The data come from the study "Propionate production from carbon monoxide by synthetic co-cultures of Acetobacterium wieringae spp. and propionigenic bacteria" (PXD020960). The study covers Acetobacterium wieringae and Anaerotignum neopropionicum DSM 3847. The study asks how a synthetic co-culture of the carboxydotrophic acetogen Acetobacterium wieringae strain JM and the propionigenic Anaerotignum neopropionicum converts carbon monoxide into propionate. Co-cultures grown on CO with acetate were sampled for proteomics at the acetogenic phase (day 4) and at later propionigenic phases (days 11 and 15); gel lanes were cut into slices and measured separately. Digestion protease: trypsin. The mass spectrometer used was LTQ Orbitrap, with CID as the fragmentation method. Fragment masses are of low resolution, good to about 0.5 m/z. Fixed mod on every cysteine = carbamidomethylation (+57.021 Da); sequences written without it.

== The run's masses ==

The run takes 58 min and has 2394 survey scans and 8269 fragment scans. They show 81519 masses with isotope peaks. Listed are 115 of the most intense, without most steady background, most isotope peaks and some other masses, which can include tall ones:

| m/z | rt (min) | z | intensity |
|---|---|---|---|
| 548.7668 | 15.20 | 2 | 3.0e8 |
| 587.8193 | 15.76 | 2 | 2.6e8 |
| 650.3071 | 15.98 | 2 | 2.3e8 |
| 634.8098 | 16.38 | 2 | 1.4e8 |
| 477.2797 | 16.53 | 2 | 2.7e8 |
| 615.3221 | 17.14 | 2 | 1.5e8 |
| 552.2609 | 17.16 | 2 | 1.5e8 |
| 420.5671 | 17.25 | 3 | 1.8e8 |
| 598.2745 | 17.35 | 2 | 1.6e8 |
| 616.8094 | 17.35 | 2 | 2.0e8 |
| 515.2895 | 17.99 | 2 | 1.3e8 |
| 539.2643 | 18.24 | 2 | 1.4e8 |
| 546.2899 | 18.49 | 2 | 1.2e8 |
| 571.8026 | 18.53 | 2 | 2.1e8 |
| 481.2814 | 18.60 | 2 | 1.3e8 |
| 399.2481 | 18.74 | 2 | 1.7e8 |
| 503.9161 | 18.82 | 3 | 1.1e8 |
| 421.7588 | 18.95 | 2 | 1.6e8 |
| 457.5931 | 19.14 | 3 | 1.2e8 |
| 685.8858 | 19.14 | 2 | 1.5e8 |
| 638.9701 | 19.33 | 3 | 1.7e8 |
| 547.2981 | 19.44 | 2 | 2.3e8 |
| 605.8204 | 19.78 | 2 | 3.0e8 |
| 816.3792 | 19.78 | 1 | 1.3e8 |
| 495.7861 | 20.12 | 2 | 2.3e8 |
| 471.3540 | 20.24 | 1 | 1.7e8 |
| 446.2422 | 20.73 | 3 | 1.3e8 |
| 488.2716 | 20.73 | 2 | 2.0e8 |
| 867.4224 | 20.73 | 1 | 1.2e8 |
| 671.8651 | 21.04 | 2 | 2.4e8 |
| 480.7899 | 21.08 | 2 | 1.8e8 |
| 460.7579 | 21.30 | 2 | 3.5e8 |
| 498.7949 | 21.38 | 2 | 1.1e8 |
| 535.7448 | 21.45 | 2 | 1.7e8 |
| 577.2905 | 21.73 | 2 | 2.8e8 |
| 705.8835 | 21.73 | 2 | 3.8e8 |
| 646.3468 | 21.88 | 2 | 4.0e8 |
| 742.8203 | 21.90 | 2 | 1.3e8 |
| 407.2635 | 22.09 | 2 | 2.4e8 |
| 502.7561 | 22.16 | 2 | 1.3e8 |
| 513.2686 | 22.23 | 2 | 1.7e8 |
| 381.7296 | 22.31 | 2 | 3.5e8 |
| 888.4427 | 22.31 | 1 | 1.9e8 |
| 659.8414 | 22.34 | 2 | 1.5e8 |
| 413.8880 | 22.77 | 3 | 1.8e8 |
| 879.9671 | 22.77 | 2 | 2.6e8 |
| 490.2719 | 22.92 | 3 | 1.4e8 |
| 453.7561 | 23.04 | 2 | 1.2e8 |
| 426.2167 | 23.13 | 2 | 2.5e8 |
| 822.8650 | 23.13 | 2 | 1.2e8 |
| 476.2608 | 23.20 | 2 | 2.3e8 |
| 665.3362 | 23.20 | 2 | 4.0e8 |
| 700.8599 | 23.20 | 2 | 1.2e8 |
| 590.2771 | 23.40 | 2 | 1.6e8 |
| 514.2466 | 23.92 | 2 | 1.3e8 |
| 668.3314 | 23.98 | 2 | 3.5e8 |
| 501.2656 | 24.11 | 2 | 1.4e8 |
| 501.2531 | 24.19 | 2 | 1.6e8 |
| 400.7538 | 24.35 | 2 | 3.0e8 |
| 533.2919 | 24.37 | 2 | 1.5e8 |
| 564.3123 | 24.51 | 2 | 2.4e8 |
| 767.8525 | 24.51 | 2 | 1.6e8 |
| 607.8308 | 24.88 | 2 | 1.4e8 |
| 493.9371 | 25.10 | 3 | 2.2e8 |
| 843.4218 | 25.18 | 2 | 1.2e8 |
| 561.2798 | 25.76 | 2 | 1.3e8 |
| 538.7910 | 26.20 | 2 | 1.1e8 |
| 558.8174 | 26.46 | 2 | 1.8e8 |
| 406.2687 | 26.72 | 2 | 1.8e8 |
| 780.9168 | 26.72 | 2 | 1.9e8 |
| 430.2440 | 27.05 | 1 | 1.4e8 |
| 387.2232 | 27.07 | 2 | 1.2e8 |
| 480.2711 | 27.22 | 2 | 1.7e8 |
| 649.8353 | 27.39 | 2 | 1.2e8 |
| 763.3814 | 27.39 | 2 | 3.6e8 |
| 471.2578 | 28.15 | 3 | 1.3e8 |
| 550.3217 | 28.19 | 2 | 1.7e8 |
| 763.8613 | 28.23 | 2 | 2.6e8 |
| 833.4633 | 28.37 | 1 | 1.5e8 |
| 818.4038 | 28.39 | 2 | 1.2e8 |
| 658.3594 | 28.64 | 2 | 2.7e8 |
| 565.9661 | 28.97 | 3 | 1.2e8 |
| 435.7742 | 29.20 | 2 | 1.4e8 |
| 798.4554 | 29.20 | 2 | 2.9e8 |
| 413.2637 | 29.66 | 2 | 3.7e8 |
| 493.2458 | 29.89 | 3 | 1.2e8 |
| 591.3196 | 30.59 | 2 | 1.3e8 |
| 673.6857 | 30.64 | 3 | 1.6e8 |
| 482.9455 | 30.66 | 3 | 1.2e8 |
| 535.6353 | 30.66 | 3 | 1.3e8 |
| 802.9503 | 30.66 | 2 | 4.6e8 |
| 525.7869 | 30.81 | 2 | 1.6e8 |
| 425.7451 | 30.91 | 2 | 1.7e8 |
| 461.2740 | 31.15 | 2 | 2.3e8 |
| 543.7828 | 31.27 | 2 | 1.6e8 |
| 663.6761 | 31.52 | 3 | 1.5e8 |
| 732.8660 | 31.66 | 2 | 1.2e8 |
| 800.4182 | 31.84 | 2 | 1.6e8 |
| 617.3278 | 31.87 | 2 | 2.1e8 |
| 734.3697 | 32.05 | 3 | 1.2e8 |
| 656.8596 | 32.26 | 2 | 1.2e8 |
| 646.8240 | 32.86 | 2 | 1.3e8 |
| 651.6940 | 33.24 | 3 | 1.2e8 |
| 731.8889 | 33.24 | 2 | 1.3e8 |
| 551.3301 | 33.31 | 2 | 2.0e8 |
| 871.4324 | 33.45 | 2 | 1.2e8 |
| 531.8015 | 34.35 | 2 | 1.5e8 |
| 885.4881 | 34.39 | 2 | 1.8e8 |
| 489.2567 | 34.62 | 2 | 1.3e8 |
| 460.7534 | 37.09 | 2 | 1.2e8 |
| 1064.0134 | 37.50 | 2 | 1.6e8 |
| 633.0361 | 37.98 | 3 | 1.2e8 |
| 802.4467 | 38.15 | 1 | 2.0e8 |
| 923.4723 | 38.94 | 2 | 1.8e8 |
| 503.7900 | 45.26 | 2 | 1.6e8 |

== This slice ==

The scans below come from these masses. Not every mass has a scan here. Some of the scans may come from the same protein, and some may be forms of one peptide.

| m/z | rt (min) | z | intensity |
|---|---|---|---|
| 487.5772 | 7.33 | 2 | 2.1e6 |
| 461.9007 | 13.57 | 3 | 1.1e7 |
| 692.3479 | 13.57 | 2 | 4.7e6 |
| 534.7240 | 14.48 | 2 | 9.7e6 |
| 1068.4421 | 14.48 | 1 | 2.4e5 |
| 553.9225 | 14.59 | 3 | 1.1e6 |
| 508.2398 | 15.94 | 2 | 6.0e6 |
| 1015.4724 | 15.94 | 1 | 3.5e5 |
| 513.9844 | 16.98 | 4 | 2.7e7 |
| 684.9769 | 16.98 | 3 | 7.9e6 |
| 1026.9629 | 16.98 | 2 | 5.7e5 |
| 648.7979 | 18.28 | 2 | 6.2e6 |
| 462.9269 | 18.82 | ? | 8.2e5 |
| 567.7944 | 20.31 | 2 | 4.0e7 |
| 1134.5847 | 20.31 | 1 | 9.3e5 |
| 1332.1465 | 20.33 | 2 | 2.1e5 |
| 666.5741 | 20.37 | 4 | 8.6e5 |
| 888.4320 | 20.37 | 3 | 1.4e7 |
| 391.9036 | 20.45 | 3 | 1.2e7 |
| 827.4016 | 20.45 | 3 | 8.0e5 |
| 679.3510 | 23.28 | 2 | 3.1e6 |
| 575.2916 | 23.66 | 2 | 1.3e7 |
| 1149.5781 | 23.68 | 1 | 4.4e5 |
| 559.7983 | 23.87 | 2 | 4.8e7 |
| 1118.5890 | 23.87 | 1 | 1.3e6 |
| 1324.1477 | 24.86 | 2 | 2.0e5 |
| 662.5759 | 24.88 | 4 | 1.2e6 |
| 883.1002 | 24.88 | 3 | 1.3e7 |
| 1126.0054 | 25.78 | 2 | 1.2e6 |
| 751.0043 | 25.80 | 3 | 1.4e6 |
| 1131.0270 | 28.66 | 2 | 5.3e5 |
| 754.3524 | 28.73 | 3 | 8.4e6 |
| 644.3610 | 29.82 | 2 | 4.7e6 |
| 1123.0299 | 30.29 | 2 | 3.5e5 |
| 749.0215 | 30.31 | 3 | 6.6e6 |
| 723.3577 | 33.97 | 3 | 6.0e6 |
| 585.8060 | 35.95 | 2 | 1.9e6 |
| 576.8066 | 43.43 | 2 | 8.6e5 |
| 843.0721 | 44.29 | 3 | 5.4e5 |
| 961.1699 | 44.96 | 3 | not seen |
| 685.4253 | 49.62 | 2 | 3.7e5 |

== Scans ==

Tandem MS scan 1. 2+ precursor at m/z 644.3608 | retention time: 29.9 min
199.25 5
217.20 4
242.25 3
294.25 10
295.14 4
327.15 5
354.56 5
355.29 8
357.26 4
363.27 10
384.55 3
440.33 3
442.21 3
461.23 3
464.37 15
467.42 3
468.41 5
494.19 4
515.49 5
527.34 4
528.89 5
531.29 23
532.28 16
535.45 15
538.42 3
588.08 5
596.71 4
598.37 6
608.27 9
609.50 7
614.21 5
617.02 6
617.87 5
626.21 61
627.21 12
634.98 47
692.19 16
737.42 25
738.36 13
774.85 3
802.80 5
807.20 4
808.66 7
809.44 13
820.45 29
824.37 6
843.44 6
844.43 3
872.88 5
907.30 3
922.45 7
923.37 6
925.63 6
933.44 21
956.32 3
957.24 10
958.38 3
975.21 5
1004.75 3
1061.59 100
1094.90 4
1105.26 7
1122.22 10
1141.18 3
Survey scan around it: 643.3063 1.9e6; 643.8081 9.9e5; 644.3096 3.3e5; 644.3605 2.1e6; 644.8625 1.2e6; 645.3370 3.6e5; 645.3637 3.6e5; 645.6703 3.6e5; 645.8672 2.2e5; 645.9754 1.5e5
Ion assignments: 1061.59 [y10], 634.98 [precursor-H2O++], 820.45 [y7], 531.29 [y10++], 933.44 [y8], 464.37 [y4], 363.27 [y3], 355.29 [b4], 925.63 [b9], 468.41 [b5], 199.25 [a2], 467.42 [y8++], 440.33 [a5]
Candidates, best first: {"IIGALQDITSEK": 0.99}
Protein: EAL domain-containing protein (FXB42_13805, A0A5D0WK56)

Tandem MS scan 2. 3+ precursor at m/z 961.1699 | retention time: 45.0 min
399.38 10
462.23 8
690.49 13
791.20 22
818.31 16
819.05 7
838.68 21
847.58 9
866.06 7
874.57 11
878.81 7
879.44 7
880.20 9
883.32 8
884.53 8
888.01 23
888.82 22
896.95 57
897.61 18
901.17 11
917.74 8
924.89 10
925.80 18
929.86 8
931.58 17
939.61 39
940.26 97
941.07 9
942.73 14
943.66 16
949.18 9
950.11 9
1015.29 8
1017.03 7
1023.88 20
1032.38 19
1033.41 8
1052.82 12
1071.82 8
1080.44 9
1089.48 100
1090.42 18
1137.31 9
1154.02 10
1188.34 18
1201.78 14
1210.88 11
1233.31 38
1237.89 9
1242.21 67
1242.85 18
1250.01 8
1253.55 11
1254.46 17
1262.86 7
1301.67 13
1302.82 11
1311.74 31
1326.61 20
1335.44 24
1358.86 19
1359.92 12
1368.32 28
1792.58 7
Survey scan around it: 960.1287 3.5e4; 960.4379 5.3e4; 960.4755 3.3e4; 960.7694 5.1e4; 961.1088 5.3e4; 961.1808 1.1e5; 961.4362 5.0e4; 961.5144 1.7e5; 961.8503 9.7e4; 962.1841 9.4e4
Ion assignments: 1089.48 [y10], 1242.21 [y23++], 896.95 [b17++], 1311.74 [b25++], 1368.32 [b26++], 1335.44 [y25++], 888.01 [b17-H2O++], 791.20 [b15++], 1032.38 [y9], 1188.34 [y11], 925.80 [b18++], 1090.42 [y10 iso1], 931.58 [y8], 1254.46 [b24++], 818.31 [y7], 1201.78 [b23-H2O++], 690.49 [y6], 1301.67 [y12], 901.17 [y17++], 1302.82 [y12 iso1], 1210.88 [b23++], 1154.02 [b22++], 847.58 [b16++], 1080.44 [b10], 1137.31 [y21++ or b11], 462.23 [y4], 1015.29 [y9-NH3], 1033.41 [y9 iso1]
Candidates, best first: {"LVGEPINNKDGLNTDLVGTIQDISDIK": 0.90}
Protein: EAL domain-containing protein (FXB42_13805, A0A5D0WK56)

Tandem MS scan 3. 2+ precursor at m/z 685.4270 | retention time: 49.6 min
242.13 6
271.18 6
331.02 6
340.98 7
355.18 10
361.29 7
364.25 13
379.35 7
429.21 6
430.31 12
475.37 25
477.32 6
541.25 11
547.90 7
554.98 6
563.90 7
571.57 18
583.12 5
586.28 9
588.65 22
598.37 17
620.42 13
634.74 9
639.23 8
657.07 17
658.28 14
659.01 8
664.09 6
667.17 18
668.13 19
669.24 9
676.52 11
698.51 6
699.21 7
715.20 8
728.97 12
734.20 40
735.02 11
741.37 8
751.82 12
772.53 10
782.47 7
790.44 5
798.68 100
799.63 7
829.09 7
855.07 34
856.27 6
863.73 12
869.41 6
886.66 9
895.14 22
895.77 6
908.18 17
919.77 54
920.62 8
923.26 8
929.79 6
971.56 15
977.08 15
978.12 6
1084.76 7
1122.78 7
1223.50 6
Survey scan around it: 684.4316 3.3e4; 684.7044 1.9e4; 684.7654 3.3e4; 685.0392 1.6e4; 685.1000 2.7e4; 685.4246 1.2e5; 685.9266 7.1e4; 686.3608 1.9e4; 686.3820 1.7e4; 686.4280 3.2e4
Ion assignments: 475.37 [y4], 598.37 [b6], 971.56 [y9], 676.52 [precursor-H2O++], 772.53 [y7], 1122.78 [b11], 361.29 [y3], 782.47 [b8], 1084.76 [y10], 895.77 [b9]
Candidates, best first: {"TAIIAQAIINLTK": 0.99}
Protein: EAL domain-containing protein (FXB42_13805, A0A5D0WK56)

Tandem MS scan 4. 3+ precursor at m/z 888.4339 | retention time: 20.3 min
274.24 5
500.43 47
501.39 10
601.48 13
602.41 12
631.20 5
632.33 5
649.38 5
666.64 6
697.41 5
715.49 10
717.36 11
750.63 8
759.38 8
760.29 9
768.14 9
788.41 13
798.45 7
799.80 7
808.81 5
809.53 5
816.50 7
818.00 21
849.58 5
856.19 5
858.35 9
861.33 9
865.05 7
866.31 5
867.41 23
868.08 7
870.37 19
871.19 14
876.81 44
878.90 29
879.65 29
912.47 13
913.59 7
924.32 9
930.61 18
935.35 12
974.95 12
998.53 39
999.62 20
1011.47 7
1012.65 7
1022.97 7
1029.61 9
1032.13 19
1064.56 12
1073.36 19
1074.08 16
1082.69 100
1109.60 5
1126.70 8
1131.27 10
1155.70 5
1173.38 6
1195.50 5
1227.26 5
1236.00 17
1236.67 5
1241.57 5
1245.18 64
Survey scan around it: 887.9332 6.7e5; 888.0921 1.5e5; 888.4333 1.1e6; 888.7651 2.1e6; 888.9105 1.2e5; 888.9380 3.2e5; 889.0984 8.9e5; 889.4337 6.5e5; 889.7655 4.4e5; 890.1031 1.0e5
Ion assignments: 1082.69 [y20++ or b20++], 1245.18 [b23++], 500.43 [y4 or b4], 867.41 [b16++], 818.00 [b15++], 1032.13 [b19++], 930.61 [y8], 601.48 [y5], 974.95 [b18++], 1131.27 [b21++], 715.49 [y6], 1029.61 [y9], 798.45 [y7-H2O], 1012.65 [y9-NH3], 865.05 [y16++], 666.64 [b12++], 274.24 [y2], 856.19 [y16-H2O++], 697.41 [y6-H2O]
Candidates, best first: {"RLETSCSTPVAEGM[Oxidation]VVNTNTPEVR": 0.99}
Protein: Formate dehydrogenase subunit alpha (fdhF, A0A1F2PKE7)

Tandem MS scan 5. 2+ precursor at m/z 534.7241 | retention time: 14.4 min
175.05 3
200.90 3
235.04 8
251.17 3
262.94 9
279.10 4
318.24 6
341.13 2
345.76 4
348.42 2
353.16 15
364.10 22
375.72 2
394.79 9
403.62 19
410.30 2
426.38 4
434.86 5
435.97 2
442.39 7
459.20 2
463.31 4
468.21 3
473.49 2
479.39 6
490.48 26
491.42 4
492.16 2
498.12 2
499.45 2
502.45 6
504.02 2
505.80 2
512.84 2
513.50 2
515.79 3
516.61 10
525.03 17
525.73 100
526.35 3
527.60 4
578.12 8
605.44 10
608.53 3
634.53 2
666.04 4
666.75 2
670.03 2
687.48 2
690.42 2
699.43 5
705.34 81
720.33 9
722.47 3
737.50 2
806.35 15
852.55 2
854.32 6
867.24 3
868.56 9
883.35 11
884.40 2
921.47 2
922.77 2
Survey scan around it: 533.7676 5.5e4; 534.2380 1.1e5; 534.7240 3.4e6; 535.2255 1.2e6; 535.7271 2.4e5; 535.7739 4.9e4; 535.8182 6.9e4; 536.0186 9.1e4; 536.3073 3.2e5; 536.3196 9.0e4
Ion assignments: 525.73 [precursor-H2O++], 705.34 [y6], 364.10 [b3], 403.62 [y7++], 353.16 [y6++], 806.35 [y7], 262.94 [b2], 394.79 [y7-H2O++], 235.04 [a2], 175.05 [y1]
Candidates, best first: {"DFTPEGSCR": 0.99}
Protein: Formate dehydrogenase subunit alpha (fdhF, A0A1F2PKE7)

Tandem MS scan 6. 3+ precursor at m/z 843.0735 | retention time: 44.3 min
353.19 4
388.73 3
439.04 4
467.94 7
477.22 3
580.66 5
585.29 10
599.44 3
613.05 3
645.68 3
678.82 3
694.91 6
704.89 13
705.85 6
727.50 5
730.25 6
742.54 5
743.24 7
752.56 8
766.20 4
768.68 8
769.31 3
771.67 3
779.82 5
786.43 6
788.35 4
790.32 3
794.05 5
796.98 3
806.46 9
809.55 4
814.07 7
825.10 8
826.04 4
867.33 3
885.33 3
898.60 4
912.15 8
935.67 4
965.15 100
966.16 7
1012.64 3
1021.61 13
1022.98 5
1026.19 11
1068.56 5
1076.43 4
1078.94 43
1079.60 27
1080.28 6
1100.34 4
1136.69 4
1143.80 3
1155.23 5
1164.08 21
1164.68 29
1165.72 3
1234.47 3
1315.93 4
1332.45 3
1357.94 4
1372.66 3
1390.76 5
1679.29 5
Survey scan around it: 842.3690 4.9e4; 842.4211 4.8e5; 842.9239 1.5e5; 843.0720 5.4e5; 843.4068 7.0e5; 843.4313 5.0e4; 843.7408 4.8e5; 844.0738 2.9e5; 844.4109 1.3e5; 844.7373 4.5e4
Ion assignments: 965.15 [y16++], 1078.94 [y18++], 1164.08 [y20++], 1021.61 [y17++], 806.46 [y7], 912.15 [b16++], 1068.56 [y9], 809.55 [y13++], 599.44 [b6], 477.22 [y8++]
Candidates, best first: {"SIGIDIPTLCNFKDFTPEGSCR": 0.90}
Protein: Formate dehydrogenase subunit alpha (fdhF, A0A1F2PKE7)

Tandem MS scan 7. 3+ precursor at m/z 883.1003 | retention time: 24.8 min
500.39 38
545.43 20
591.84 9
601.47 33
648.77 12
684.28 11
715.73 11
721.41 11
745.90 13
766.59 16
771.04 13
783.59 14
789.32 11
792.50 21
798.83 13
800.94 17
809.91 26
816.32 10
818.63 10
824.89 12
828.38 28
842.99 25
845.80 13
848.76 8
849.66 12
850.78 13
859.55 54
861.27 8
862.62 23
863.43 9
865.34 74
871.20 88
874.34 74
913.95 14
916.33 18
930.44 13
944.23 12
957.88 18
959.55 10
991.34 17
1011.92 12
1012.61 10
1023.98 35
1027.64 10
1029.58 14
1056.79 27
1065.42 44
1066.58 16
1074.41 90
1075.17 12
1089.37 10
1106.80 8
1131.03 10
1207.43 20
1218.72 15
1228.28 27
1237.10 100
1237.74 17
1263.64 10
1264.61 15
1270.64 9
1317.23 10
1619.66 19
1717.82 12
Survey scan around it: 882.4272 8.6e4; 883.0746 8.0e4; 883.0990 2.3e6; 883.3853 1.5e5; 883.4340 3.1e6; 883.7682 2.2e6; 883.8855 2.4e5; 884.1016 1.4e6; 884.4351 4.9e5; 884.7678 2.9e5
Compared with scan 4, the neutral mass is about 16.00 Da lighter. The peaks in common include scan 4's y5, y8 and y9. Moved by the same mass, divided by the ion's charge: that scan's b15++ to 809.91, b16++ to 859.55, b19++ to 1023.98, b23++ to 1237.10.
Ion assignments: 1237.10 [b23++], 1074.41 [y20++ or b20++], 859.55 [b16++], 500.39 [y4 or b4], 1023.98 [b19++], 601.47 [y5], 1228.28 [b23-H2O++], 809.91 [b15++], 800.94 [b15-H2O++], 1029.58 [y9], 930.44 [y8], 1717.82 [b16], 816.32 [y7 or b7-H2O], 1012.61 [y9-NH3]
Candidates, best first: {"RLETSCSTPVAEGMVVNTNTPEVR": 0.90}
Protein: Formate dehydrogenase subunit alpha (fdhF, A0A1F2PKE7)

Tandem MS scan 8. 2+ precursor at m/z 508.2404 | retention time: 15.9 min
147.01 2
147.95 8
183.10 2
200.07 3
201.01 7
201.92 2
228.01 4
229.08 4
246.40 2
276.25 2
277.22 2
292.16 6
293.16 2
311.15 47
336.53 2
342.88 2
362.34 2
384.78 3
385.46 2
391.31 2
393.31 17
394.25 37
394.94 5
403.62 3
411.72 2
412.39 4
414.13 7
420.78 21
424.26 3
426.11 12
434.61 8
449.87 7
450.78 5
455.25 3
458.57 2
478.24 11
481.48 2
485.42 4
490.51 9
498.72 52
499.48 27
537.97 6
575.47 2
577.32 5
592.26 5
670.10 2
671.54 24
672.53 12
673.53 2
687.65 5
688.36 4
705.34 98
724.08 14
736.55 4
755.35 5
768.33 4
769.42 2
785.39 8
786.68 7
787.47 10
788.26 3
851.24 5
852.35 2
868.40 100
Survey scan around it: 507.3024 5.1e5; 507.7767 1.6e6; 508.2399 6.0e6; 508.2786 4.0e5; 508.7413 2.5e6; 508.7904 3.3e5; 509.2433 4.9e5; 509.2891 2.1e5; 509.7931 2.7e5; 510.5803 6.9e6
Ion assignments: 868.40 [b7], 705.34 [b6], 311.15 [y2], 478.24 [b4], 147.95 [y1], 292.16 [b2], 592.26 [b5], 688.36 [b6-NH3], 424.26 [y3]
Candidates, best first: {"YKGENIYE": 0.99}
Protein: Tryptophan synthase beta chain (trpB, A0A5D0WW25)

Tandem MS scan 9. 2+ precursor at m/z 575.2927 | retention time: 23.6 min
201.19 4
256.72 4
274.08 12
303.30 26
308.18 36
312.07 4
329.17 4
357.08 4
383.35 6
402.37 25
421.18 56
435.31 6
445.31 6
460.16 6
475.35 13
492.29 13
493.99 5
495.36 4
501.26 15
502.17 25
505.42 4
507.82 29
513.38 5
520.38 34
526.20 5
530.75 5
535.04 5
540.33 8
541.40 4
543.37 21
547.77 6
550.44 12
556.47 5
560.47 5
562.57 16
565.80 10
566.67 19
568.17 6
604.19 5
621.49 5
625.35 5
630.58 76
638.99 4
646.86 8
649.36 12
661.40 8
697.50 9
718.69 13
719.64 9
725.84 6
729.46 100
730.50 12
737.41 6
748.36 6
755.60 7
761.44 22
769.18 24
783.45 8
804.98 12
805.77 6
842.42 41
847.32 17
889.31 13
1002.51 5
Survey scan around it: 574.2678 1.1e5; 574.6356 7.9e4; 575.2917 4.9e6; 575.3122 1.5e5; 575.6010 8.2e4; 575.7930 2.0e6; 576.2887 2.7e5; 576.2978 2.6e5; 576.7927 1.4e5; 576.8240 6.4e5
Ion assignments: 729.46 [y7], 630.58 [y6], 421.18 [b3], 842.42 [y8], 308.18 [b2], 520.38 [b4], 303.30 [y3], 502.17 [b4-H2O or y9++], 402.37 [y4], 566.67 [precursor-H2O++], 847.32 [b7], 501.26 [y5], 492.29 [a4], 649.36 [b5], 748.36 [b6], 1002.51 [y9]
Candidates, best first: {"M[Oxidation]CLVEVVGAR": 0.99}
Protein: Formate dehydrogenase subunit alpha (fdhF, A0A1F2PKE7)

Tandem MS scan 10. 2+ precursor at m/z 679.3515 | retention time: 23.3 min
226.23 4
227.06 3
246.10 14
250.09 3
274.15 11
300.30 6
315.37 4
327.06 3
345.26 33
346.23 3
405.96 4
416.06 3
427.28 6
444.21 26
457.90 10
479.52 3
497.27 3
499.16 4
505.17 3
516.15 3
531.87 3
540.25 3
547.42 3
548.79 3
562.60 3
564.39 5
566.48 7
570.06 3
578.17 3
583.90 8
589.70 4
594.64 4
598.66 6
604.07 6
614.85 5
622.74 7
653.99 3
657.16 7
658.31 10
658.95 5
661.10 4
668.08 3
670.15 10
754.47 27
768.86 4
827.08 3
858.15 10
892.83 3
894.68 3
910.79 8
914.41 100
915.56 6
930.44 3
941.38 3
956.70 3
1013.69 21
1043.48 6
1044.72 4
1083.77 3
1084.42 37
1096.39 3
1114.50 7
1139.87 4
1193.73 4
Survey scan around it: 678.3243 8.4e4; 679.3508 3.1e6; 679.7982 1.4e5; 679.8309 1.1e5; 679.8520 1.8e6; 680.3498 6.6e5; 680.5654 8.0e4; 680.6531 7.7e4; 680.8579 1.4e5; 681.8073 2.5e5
Ion assignments: 914.41 [y9], 1084.42 [y11], 345.26 [b3], 754.47 [y8], 444.21 [b4], 1013.69 [y10], 246.10 [a2], 274.15 [b2], 670.15 [precursor-H2O++], 457.90 [y9++], 1114.50 [b11], 915.56 [y9 iso1], 1043.48 [b10], 226.23 [y2-H2O], 930.44 [b9], 327.06 [b3-H2O]
Candidates, best first: {"CIAVCPTGALAPK": 0.99}
Protein: Formate dehydrogenase subunit alpha (fdhF, A0A1F2PKE7)

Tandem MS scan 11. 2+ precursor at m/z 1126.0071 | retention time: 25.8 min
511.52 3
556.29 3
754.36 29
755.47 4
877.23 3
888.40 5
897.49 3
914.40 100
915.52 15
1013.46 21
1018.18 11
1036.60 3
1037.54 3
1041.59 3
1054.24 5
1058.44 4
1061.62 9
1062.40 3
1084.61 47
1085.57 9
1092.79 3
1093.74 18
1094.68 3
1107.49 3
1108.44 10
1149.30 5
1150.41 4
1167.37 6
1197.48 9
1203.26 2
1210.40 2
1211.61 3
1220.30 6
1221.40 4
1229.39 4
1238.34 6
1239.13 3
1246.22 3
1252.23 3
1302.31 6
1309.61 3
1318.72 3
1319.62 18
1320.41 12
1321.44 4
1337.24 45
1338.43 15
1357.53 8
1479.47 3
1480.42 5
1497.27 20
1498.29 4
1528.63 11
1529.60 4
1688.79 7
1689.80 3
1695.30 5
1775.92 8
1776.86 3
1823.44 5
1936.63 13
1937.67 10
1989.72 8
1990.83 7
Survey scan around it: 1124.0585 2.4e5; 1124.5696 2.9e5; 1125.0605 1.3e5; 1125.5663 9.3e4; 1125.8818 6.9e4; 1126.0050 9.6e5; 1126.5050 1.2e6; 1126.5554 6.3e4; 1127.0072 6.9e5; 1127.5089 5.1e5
Relative to scan 10, the neutral mass is about 893.31 Da heavier. Recurring here: scan 10's y8, y9, y10 and y11. Shifted by that mass: that scan's b2 to 1167.37 (b10 here), b3 to 1238.34 (b11 here), b4 to 1337.24 (b12 here), b9 to 1823.44 (b17 here), b10 to 1936.63 (b18 here).
Ion assignments: 914.40 [y9], 1084.61 [y11], 1337.24 [b12], 754.36 [y8], 1013.46 [y10], 1497.27 [b13], 915.52 [y9 iso1], 1338.43 [b12 iso1], 1936.63 [b18], 1018.18 [y19++], 1528.63 [y15], 1937.67 [b18 iso1], 1197.48 [y12], 1085.57 [y11 iso1], 1989.72 [b19-H2O], 1357.53 [y13], 1688.79 [y16], 1238.34 [b11], 1167.37 [b10], 1220.30 [b11-H2O], 888.40 [y17++], 1149.30 [b10-H2O], 1823.44 [b17], 1054.24 [b9], 1480.42 [b13-NH3], 1498.29 [b13 iso1], 755.47 [y8 iso1], 1529.60 [y15 iso1], 1479.47 [b13-H2O], 897.49 [y9-NH3], 1689.80 [y16 iso1], 877.23 [b8-NH3], 556.29 [y6], 1210.40 [a11]
Candidates, best first: {"SECVSCGNCIAVCPTGALAPK": 0.99}
Protein: Formate dehydrogenase subunit alpha (fdhF, A0A1F2PKE7)

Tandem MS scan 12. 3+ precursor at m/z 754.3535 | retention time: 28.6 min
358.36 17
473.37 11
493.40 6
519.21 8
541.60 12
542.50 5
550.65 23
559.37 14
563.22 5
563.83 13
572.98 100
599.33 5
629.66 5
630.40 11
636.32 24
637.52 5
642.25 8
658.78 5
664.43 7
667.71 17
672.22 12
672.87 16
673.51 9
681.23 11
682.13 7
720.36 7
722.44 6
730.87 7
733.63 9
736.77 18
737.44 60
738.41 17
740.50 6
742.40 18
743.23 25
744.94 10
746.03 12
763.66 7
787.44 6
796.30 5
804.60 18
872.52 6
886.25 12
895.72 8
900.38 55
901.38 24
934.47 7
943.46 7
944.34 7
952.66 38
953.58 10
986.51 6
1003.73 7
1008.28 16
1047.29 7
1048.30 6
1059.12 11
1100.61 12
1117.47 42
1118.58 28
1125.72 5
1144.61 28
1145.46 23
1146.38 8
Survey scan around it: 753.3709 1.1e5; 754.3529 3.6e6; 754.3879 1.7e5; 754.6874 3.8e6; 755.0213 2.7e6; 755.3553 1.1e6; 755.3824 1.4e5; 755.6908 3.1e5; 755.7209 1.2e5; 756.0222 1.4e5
Ion assignments: 572.98 [y9++], 737.44 [y6], 900.38 [y7], 1117.47 [b10], 952.66 [b16++], 1144.61 [y9], 1118.58 [b10 iso1], 636.32 [y5], 901.38 [y7 iso1], 1145.46 [y9 iso1], 804.60 [b14-H2O++], 738.41 [y6 iso1], 358.36 [y3], 1008.28 [y17++], 559.37 [b10++], 681.23 [b12++], 473.37 [y4], 673.51 [y11++], 720.36 [y6-NH3], 730.87 [y12++], 943.46 [b16-H2O++], 986.51 [b9-NH3], 637.52 [y5 iso1]
Candidates, best first: {"VM[Oxidation]TKPIDDSNPFYTYDPNK": 0.99}
Protein: Formate dehydrogenase subunit alpha (fdhF, A0A1F2PKE7)

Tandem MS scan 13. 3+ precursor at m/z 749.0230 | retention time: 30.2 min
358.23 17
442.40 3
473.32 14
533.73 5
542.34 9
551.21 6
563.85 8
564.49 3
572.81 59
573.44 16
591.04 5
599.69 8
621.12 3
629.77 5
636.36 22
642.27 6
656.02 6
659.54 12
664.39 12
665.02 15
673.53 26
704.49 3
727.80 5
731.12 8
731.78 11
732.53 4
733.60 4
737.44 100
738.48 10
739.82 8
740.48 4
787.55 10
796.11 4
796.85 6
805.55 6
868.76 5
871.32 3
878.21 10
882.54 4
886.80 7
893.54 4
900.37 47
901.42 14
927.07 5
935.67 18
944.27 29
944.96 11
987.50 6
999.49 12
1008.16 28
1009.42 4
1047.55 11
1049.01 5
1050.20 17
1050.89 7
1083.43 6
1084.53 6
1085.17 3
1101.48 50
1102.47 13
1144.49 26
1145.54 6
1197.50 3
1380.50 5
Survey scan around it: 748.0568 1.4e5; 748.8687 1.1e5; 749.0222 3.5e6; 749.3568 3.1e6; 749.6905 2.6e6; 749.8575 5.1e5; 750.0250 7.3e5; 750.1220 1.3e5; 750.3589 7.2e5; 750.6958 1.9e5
Against scan 12, the neutral mass is about 15.99 Da lighter. The peaks in common include that scan's y3, y4, y5, y6, y9, y9++, y12++ and y17++. Moved by the same mass, divided by the ion's charge: scan 12's b10 to 1101.48, b10++ to 551.21, b16++ to 944.27.
Ion assignments: 737.44 [y6], 572.81 [y9++], 1101.48 [b10], 900.37 [y7 or b8], 944.27 [b16++], 1008.16 [y17++], 1144.49 [y9], 673.53 [y11++ or b12++], 636.36 [y5], 935.67 [b16-H2O++], 358.23 [y3], 1050.20 [b18++], 473.32 [y4], 1102.47 [b10 iso1], 664.39 [b12-H2O++ or y11-H2O++], 1047.55 [y8], 738.48 [y6 iso1], 878.21 [b15-H2O++], 542.34 [b10-H2O++], 563.85 [y9-H2O++], 731.12 [y12++], 987.50 [b9], 805.55 [b14++], 1145.54 [y9 iso1], 551.21 [b10++], 1084.53 [b10-NH3], 629.77 [y10++], 893.54 [y15++]
Candidates, best first: {"VMTKPIDDSNPFYTYDPNK": 0.99}
Protein: Formate dehydrogenase subunit alpha (fdhF, A0A1F2PKE7)

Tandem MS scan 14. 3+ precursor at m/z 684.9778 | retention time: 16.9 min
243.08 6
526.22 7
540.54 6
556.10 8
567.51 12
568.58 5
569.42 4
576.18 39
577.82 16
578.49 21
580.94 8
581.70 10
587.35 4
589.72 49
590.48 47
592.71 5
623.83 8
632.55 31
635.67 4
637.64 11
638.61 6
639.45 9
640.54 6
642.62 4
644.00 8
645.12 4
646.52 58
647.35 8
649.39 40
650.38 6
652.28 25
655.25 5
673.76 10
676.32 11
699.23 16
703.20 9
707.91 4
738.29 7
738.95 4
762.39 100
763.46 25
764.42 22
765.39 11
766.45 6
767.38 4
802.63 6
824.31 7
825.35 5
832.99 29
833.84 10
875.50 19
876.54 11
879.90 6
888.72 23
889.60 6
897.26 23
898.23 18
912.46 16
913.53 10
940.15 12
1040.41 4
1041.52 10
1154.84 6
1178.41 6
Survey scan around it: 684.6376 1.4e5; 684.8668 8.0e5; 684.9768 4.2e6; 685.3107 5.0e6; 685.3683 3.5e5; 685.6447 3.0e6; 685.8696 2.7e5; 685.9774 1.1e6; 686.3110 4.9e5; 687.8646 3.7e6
Ion assignments: 762.39 [y6], 646.52 [b10++], 589.72 [b9++], 649.39 [y5], 832.99 [y13++], 652.28 [y15+++], 763.46 [y6 iso1], 578.49 [y4], 875.50 [y7], 940.15 [b15++], 876.54 [y7 iso1], 1041.52 [b8], 639.45 [b5], 703.20 [b11++], 644.00 [y10++], 526.22 [b4], 1178.41 [b9], 650.38 [y5 iso1], 802.63 [b13++], 707.91 [y11++]
Candidates, best first: {"VCEHLQCNHILAQCDR": 0.99}
Protein: Formate dehydrogenase subunit alpha (fdhF, A0A1F2PKE7)

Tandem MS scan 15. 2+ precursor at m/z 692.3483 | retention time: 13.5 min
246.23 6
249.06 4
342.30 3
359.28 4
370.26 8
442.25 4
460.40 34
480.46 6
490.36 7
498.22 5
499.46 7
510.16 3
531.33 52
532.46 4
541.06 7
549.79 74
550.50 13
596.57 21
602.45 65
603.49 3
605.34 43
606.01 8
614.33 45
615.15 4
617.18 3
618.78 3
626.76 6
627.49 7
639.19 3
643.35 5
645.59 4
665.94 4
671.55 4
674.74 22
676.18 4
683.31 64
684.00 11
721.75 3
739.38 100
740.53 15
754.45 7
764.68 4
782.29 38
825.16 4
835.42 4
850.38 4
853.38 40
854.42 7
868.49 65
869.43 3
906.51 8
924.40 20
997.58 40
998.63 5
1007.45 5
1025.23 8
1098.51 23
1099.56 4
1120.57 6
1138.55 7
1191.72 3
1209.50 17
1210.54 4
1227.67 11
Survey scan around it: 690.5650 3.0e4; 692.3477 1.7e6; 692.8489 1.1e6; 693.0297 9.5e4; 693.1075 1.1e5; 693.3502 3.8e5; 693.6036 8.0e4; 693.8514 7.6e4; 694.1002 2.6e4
Ion assignments: 739.38 [y7], 549.79 [y10++], 868.49 [y8], 602.45 [y6], 683.31 [precursor-H2O++], 531.33 [y5], 614.33 [y11++], 605.34 [b12++ or y11-H2O++], 853.38 [b8], 997.58 [y9], 782.29 [b7], 460.40 [y4], 1098.51 [y10], 596.57 [b12-H2O++], 924.40 [b9], 1209.50 [b12], 740.53 [y7 iso1], 1227.67 [y11], 906.51 [b9-H2O], 1025.23 [b10], 854.42 [b8 iso1], 1138.55 [b11], 246.23 [y2], 1120.57 [b11-H2O], 998.63 [y9 iso1], 498.22 [b5-H2O], 1007.45 [b10-H2O], 532.46 [y5 iso1], 850.38 [y8-H2O], 835.42 [b8-H2O], 1099.56 [y10 iso1], 442.25 [y4-H2O], 869.43 [y8 iso1], 603.49 [y6 iso1], 342.30 [y3-NH3]
Candidates, best first: {"GVETEEHAATIAR": 0.99}
Protein: Tryptophan synthase beta chain (trpB, A0A5D0WW25)

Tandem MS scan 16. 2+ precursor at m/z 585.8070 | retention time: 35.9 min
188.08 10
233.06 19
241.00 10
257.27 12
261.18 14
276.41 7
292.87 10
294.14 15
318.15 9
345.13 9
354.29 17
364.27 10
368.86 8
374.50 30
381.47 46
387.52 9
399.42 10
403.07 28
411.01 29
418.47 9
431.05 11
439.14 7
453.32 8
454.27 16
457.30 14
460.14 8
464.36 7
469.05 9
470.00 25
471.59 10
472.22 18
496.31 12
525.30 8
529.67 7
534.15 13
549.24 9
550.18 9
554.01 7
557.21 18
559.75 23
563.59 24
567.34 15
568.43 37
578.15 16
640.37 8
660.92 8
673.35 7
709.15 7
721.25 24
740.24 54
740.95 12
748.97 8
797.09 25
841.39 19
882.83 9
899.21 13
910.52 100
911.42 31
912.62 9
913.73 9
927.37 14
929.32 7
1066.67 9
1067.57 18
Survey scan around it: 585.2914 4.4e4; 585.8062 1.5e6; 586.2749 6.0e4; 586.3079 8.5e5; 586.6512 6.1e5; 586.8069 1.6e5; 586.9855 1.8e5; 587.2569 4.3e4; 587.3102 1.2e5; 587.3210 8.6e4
Ion assignments: 910.52 [y8], 740.24 [y6], 911.42 [y8 iso1], 233.06 [a2], 294.14 [y2], 261.18 [b2], 318.15 [b3], 529.67 [y9++]
Candidates, best first: {"IFGITESEFK": 0.75, "other": 0.25}
Protein: EAL domain-containing protein (FXB42_13805, A0A5D0WK56), if the peptide is right

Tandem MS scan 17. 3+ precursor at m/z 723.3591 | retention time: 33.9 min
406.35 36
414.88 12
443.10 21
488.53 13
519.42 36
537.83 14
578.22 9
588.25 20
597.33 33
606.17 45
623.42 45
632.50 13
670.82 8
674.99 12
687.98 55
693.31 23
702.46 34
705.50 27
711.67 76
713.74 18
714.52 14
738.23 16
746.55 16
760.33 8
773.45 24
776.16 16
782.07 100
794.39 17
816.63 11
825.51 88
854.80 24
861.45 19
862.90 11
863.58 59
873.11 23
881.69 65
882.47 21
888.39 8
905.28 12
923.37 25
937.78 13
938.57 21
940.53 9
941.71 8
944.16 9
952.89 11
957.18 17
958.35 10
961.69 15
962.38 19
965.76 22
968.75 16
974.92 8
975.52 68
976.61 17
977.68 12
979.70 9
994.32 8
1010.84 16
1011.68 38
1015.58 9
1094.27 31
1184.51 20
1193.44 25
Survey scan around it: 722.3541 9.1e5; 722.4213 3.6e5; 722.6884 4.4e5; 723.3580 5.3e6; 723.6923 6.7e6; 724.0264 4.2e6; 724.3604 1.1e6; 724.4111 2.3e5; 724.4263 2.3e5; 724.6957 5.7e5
Ion assignments: 782.07 [y14++], 825.51 [b15++], 711.67 [b13++], 975.52 [y8], 881.69 [b16++], 863.58 [y15++], 687.98 [y12++], 606.17 [b5], 623.42 [y11++], 1011.68 [b18++], 519.42 [y4], 406.35 [y3], 597.33 [b11++], 1094.27 [b10], 1193.44 [b11], 923.37 [b8], 693.31 [b6], 873.11 [b16-H2O++], 443.10 [b4], 588.25 [b5-H2O or b11-H2O++], 962.38 [b17++ or b9-H2O], 861.45 [y7], 794.39 [b7], 976.61 [y8 iso1], 738.23 [y13++], 746.55 [y6], 537.83 [y9++], 632.50 [y5], 905.28 [b8-H2O]
Candidates, best first: {"ITDIYSTEGNVNDNLLCVK": 0.99}
Protein: Formate dehydrogenase subunit alpha (fdhF, A0A1F2PKE7)

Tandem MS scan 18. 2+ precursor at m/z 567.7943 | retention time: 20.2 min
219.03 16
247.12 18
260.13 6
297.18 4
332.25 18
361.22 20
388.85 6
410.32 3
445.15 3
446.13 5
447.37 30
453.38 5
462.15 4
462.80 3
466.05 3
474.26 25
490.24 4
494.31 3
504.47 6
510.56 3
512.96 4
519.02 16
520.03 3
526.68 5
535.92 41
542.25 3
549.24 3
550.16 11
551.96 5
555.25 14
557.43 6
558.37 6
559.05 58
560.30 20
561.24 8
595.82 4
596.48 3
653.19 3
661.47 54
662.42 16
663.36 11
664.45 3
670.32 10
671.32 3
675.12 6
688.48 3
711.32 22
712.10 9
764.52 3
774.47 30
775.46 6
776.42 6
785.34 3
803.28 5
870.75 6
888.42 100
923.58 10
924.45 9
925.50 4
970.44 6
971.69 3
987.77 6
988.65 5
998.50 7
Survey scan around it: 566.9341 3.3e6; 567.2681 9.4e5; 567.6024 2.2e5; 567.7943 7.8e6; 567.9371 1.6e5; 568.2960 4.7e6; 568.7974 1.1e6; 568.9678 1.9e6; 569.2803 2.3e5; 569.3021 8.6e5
Ion assignments: 888.42 [y8], 559.05 [precursor-H2O++], 661.47 [y6], 447.37 [y4], 774.47 [y7], 474.26 [b4], 560.30 [y5], 361.22 [b3], 247.12 [b2], 332.25 [y3], 219.03 [a2], 662.42 [y6 iso1], 670.32 [b6-H2O], 561.24 [y5 iso1], 558.37 [b5-NH3], 688.48 [b6], 494.31 [y9++], 542.25 [y5-H2O], 785.34 [b7-H2O]
Candidates, best first: {"M[Oxidation]VNLTIDGQK": 0.99}
Protein: Formate dehydrogenase subunit alpha (fdhF, A0A1F2PKE7)

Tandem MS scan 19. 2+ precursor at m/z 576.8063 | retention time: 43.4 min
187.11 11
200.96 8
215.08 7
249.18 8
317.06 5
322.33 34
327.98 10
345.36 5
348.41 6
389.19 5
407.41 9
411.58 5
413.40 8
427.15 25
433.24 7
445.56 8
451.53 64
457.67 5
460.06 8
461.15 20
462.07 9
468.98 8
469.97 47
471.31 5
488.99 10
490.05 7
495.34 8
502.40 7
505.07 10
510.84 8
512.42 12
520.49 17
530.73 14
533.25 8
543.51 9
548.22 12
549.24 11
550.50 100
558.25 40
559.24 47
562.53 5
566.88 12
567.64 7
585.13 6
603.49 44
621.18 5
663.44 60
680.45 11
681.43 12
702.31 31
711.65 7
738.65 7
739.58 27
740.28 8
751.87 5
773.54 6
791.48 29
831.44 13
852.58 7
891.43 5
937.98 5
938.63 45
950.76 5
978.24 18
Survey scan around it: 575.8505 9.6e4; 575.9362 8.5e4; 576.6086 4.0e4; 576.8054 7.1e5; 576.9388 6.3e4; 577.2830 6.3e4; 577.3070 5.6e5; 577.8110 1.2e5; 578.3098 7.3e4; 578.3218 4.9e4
Ion assignments: 550.50 [y4], 451.53 [y3], 663.44 [y5], 469.97 [y7++], 938.63 [y7], 603.49 [b5], 322.33 [y2], 702.31 [b6], 791.48 [y6], 831.44 [b7], 187.11 [a2], 433.24 [y3-H2O], 215.08 [b2], 773.54 [y6-H2O]
Candidates, best first: {"DVFQIVEFR": 0.99}
Protein: EAL domain-containing protein (FXB42_13805, A0A5D0WK56)

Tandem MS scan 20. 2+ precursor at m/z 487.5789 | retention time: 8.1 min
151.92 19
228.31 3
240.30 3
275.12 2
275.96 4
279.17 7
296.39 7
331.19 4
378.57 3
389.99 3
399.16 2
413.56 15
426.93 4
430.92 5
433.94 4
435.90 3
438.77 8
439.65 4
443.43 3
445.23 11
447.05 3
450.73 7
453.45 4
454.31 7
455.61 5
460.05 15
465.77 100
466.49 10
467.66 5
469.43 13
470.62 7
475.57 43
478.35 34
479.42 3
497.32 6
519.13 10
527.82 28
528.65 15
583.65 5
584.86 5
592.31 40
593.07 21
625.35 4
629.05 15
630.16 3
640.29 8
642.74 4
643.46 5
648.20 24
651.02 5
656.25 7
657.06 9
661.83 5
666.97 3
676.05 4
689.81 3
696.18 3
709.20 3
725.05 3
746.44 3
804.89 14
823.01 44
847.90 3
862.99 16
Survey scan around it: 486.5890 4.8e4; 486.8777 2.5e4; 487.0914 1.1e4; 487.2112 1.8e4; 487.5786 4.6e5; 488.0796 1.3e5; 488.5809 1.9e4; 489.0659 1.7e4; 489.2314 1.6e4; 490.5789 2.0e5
Ion assignments: no ion series assigned
Candidates, best first: unassigned

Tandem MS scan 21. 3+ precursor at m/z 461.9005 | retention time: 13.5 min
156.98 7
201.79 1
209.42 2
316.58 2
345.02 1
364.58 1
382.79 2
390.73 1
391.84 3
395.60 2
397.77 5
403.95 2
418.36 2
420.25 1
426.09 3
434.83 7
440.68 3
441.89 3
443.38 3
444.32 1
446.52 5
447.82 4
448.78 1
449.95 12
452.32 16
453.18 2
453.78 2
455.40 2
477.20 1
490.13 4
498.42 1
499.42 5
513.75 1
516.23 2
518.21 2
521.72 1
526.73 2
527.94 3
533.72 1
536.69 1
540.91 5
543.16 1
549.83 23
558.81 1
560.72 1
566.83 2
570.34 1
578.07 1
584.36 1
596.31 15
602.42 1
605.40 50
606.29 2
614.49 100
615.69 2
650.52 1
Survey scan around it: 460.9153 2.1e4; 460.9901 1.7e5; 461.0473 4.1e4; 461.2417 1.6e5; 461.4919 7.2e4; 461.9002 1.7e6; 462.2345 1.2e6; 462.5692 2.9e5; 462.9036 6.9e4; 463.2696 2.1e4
Ion assignments: 614.49 [y11++], 605.40 [b12++], 549.83 [y10++], 596.31 [b12-H2O++], 434.83 [y8++], 499.42 [y9++], 391.84 [b7++], 516.23 [b5]
Candidates, best first: {"GVETEEHAATIAR": 0.99}
Protein: Tryptophan synthase beta chain (trpB, A0A5D0WW25)

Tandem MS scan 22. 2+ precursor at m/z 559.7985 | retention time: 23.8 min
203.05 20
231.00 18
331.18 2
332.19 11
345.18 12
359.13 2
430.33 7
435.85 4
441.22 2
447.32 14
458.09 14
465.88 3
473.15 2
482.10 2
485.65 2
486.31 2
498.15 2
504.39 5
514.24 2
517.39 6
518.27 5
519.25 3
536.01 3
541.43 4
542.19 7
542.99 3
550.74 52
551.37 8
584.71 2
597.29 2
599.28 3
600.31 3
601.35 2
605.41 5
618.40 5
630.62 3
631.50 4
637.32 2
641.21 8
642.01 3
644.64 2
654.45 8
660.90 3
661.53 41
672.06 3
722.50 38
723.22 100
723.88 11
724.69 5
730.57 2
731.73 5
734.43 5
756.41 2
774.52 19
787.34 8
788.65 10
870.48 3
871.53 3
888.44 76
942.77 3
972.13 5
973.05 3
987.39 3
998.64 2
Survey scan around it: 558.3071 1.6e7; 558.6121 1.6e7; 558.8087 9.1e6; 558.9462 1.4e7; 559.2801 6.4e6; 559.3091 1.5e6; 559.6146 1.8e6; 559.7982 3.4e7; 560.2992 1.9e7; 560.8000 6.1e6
Against scan 18, the neutral mass is about 15.99 Da lighter. Shared peaks include scan 18's y3, y4, y6, y7 and y8. Moved by the same mass: scan 18's b2 to 231.00, b3 to 345.18, b4 to 458.09.
Ion assignments: 888.44 [y8], 550.74 [precursor-H2O++], 661.53 [y6], 203.05 [a2], 774.52 [y7], 231.00 [b2], 458.09 [b4], 447.32 [y4], 345.18 [b3], 332.19 [y3], 654.45 [b6-H2O], 787.34 [b7], 871.53 [y8-NH3], 987.39 [y9], 870.48 [y8-H2O], 756.41 [y7-H2O], 441.22 [b4-NH3]
Candidates, best first: {"MVNLTIDGQK": 0.99}
Protein: Formate dehydrogenase subunit alpha (fdhF, A0A1F2PKE7)

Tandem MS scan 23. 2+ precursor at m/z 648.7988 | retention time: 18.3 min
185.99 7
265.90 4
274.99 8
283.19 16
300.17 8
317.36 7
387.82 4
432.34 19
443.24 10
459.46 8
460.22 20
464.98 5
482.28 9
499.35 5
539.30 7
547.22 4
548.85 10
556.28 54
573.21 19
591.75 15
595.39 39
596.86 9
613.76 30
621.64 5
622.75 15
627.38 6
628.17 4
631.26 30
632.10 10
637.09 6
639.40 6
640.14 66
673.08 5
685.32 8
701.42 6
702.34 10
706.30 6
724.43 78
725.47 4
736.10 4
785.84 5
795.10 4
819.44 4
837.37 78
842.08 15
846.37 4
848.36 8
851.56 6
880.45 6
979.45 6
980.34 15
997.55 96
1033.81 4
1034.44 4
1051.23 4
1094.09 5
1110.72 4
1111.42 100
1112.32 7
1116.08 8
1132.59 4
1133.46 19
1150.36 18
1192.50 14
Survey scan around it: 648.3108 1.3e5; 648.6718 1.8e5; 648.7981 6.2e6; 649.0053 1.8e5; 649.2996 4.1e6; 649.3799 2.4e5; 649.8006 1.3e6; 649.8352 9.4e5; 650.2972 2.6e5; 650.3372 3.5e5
Ion assignments: 1111.42 [y9], 997.55 [y8], 724.43 [y6], 837.37 [y7], 640.14 [precursor-H2O++], 556.28 [y9++ or b5-NH3], 595.39 [y5], 460.22 [b4], 573.21 [b5], 1133.46 [b10-NH3], 432.34 [y4], 283.19 [b3-NH3], 980.34 [b8], 591.75 [y10++], 443.24 [b4-NH3], 702.34 [b6], 848.36 [b7-NH3], 300.17 [b3], 685.32 [b6-NH3], 1112.32 [y9 iso1], 317.36 [y3], 185.99 [b2], 979.45 [y8-H2O], 706.30 [y6-H2O], 499.35 [y8++], 1034.44 [b9-NH3], 819.44 [y7-H2O], 725.47 [y6 iso1], 1132.59 [b10-H2O]
Candidates, best first: {"NANCIEYDAVK": 0.99}
Protein: Formate dehydrogenase subunit alpha (fdhF, A0A1F2PKE7)

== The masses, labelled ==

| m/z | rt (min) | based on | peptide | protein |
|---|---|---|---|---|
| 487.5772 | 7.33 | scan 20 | unassigned | - |
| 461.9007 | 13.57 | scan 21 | GVETEEHAATIAR | trpB |
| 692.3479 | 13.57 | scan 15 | GVETEEHAATIAR | trpB |
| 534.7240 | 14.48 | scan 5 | DFTPEGSCR | fdhF |
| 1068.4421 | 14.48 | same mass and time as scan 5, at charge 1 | DFTPEGSCR | fdhF |
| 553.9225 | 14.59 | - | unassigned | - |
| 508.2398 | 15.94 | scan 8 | YKGENIYE | trpB |
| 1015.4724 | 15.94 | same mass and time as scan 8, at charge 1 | YKGENIYE | trpB |
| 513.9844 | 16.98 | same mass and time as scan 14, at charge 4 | VCEHLQCNHILAQCDR | fdhF |
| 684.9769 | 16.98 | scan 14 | VCEHLQCNHILAQCDR | fdhF |
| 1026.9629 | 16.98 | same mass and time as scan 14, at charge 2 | VCEHLQCNHILAQCDR | fdhF |
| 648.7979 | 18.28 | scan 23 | NANCIEYDAVK | fdhF |
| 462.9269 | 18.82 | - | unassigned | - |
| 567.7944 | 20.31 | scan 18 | M[Oxidation]VNLTIDGQK | fdhF |
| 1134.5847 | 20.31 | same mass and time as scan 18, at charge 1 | M[Oxidation]VNLTIDGQK | fdhF |
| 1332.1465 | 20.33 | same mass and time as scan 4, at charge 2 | RLETSCSTPVAEGM[Oxidation]VVNTNTPEVR | fdhF |
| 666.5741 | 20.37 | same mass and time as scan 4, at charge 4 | RLETSCSTPVAEGM[Oxidation]VVNTNTPEVR | fdhF |
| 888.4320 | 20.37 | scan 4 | RLETSCSTPVAEGM[Oxidation]VVNTNTPEVR | fdhF |
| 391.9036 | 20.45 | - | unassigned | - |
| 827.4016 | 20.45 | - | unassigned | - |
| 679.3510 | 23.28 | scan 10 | CIAVCPTGALAPK | fdhF |
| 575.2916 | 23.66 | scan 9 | M[Oxidation]CLVEVVGAR | fdhF |
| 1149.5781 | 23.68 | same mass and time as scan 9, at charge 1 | M[Oxidation]CLVEVVGAR | fdhF |
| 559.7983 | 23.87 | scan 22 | MVNLTIDGQK | fdhF |
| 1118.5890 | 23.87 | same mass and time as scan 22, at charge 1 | MVNLTIDGQK | fdhF |
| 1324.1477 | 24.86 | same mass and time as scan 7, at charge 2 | RLETSCSTPVAEGMVVNTNTPEVR | fdhF |
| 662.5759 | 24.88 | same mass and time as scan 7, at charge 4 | RLETSCSTPVAEGMVVNTNTPEVR | fdhF |
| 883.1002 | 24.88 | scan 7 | RLETSCSTPVAEGMVVNTNTPEVR | fdhF |
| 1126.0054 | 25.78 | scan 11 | SECVSCGNCIAVCPTGALAPK | fdhF |
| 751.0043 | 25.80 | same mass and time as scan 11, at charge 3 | SECVSCGNCIAVCPTGALAPK | fdhF |
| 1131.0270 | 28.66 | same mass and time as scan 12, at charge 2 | VM[Oxidation]TKPIDDSNPFYTYDPNK | fdhF |
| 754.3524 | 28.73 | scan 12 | VM[Oxidation]TKPIDDSNPFYTYDPNK | fdhF |
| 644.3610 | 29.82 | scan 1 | IIGALQDITSEK | EAL domain-containing protein (A0A5D0WK56) |
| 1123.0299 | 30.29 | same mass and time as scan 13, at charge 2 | VMTKPIDDSNPFYTYDPNK | fdhF |
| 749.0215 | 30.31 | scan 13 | VMTKPIDDSNPFYTYDPNK | fdhF |
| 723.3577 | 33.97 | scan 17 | ITDIYSTEGNVNDNLLCVK | fdhF |
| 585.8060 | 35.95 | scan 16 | IFGITESEFK (uncertain) | EAL domain-containing protein (A0A5D0WK56), if the peptide is right |
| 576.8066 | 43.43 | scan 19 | DVFQIVEFR | EAL domain-containing protein (A0A5D0WK56) |
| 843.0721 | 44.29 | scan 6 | SIGIDIPTLCNFKDFTPEGSCR | fdhF |
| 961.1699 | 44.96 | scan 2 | LVGEPINNKDGLNTDLVGTIQDISDIK | EAL domain-containing protein (A0A5D0WK56) |
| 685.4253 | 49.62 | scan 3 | TAIIAQAIINLTK | EAL domain-containing protein (A0A5D0WK56) |

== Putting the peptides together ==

- Scans 1, 2, 3 and 19: 4 peptides of EAL domain-containing protein (FXB42_13805, A0A5D0WK56). These scans cover residues 136-147, 248-274, 372-380 and 931-943 of its 1163 residues. Scan 16 may belong here too.
- Scans 4, 5, 6, 7, 9, 10, 11, 12, 13, 14, 17, 18, 22 and 23: 11 peptides of Formate dehydrogenase subunit alpha (fdhF, A0A1F2PKE7). These scans cover residues 1-10, 25-80, 113-123, 130-148, 158-173, 190-210 and 243-261 of its 891 residues.
- Scans 8, 15 and 21: 2 peptides of Tryptophan synthase beta chain (trpB, A0A5D0WW25). These scans cover residues 259-271 and 387-394 of its 394 residues.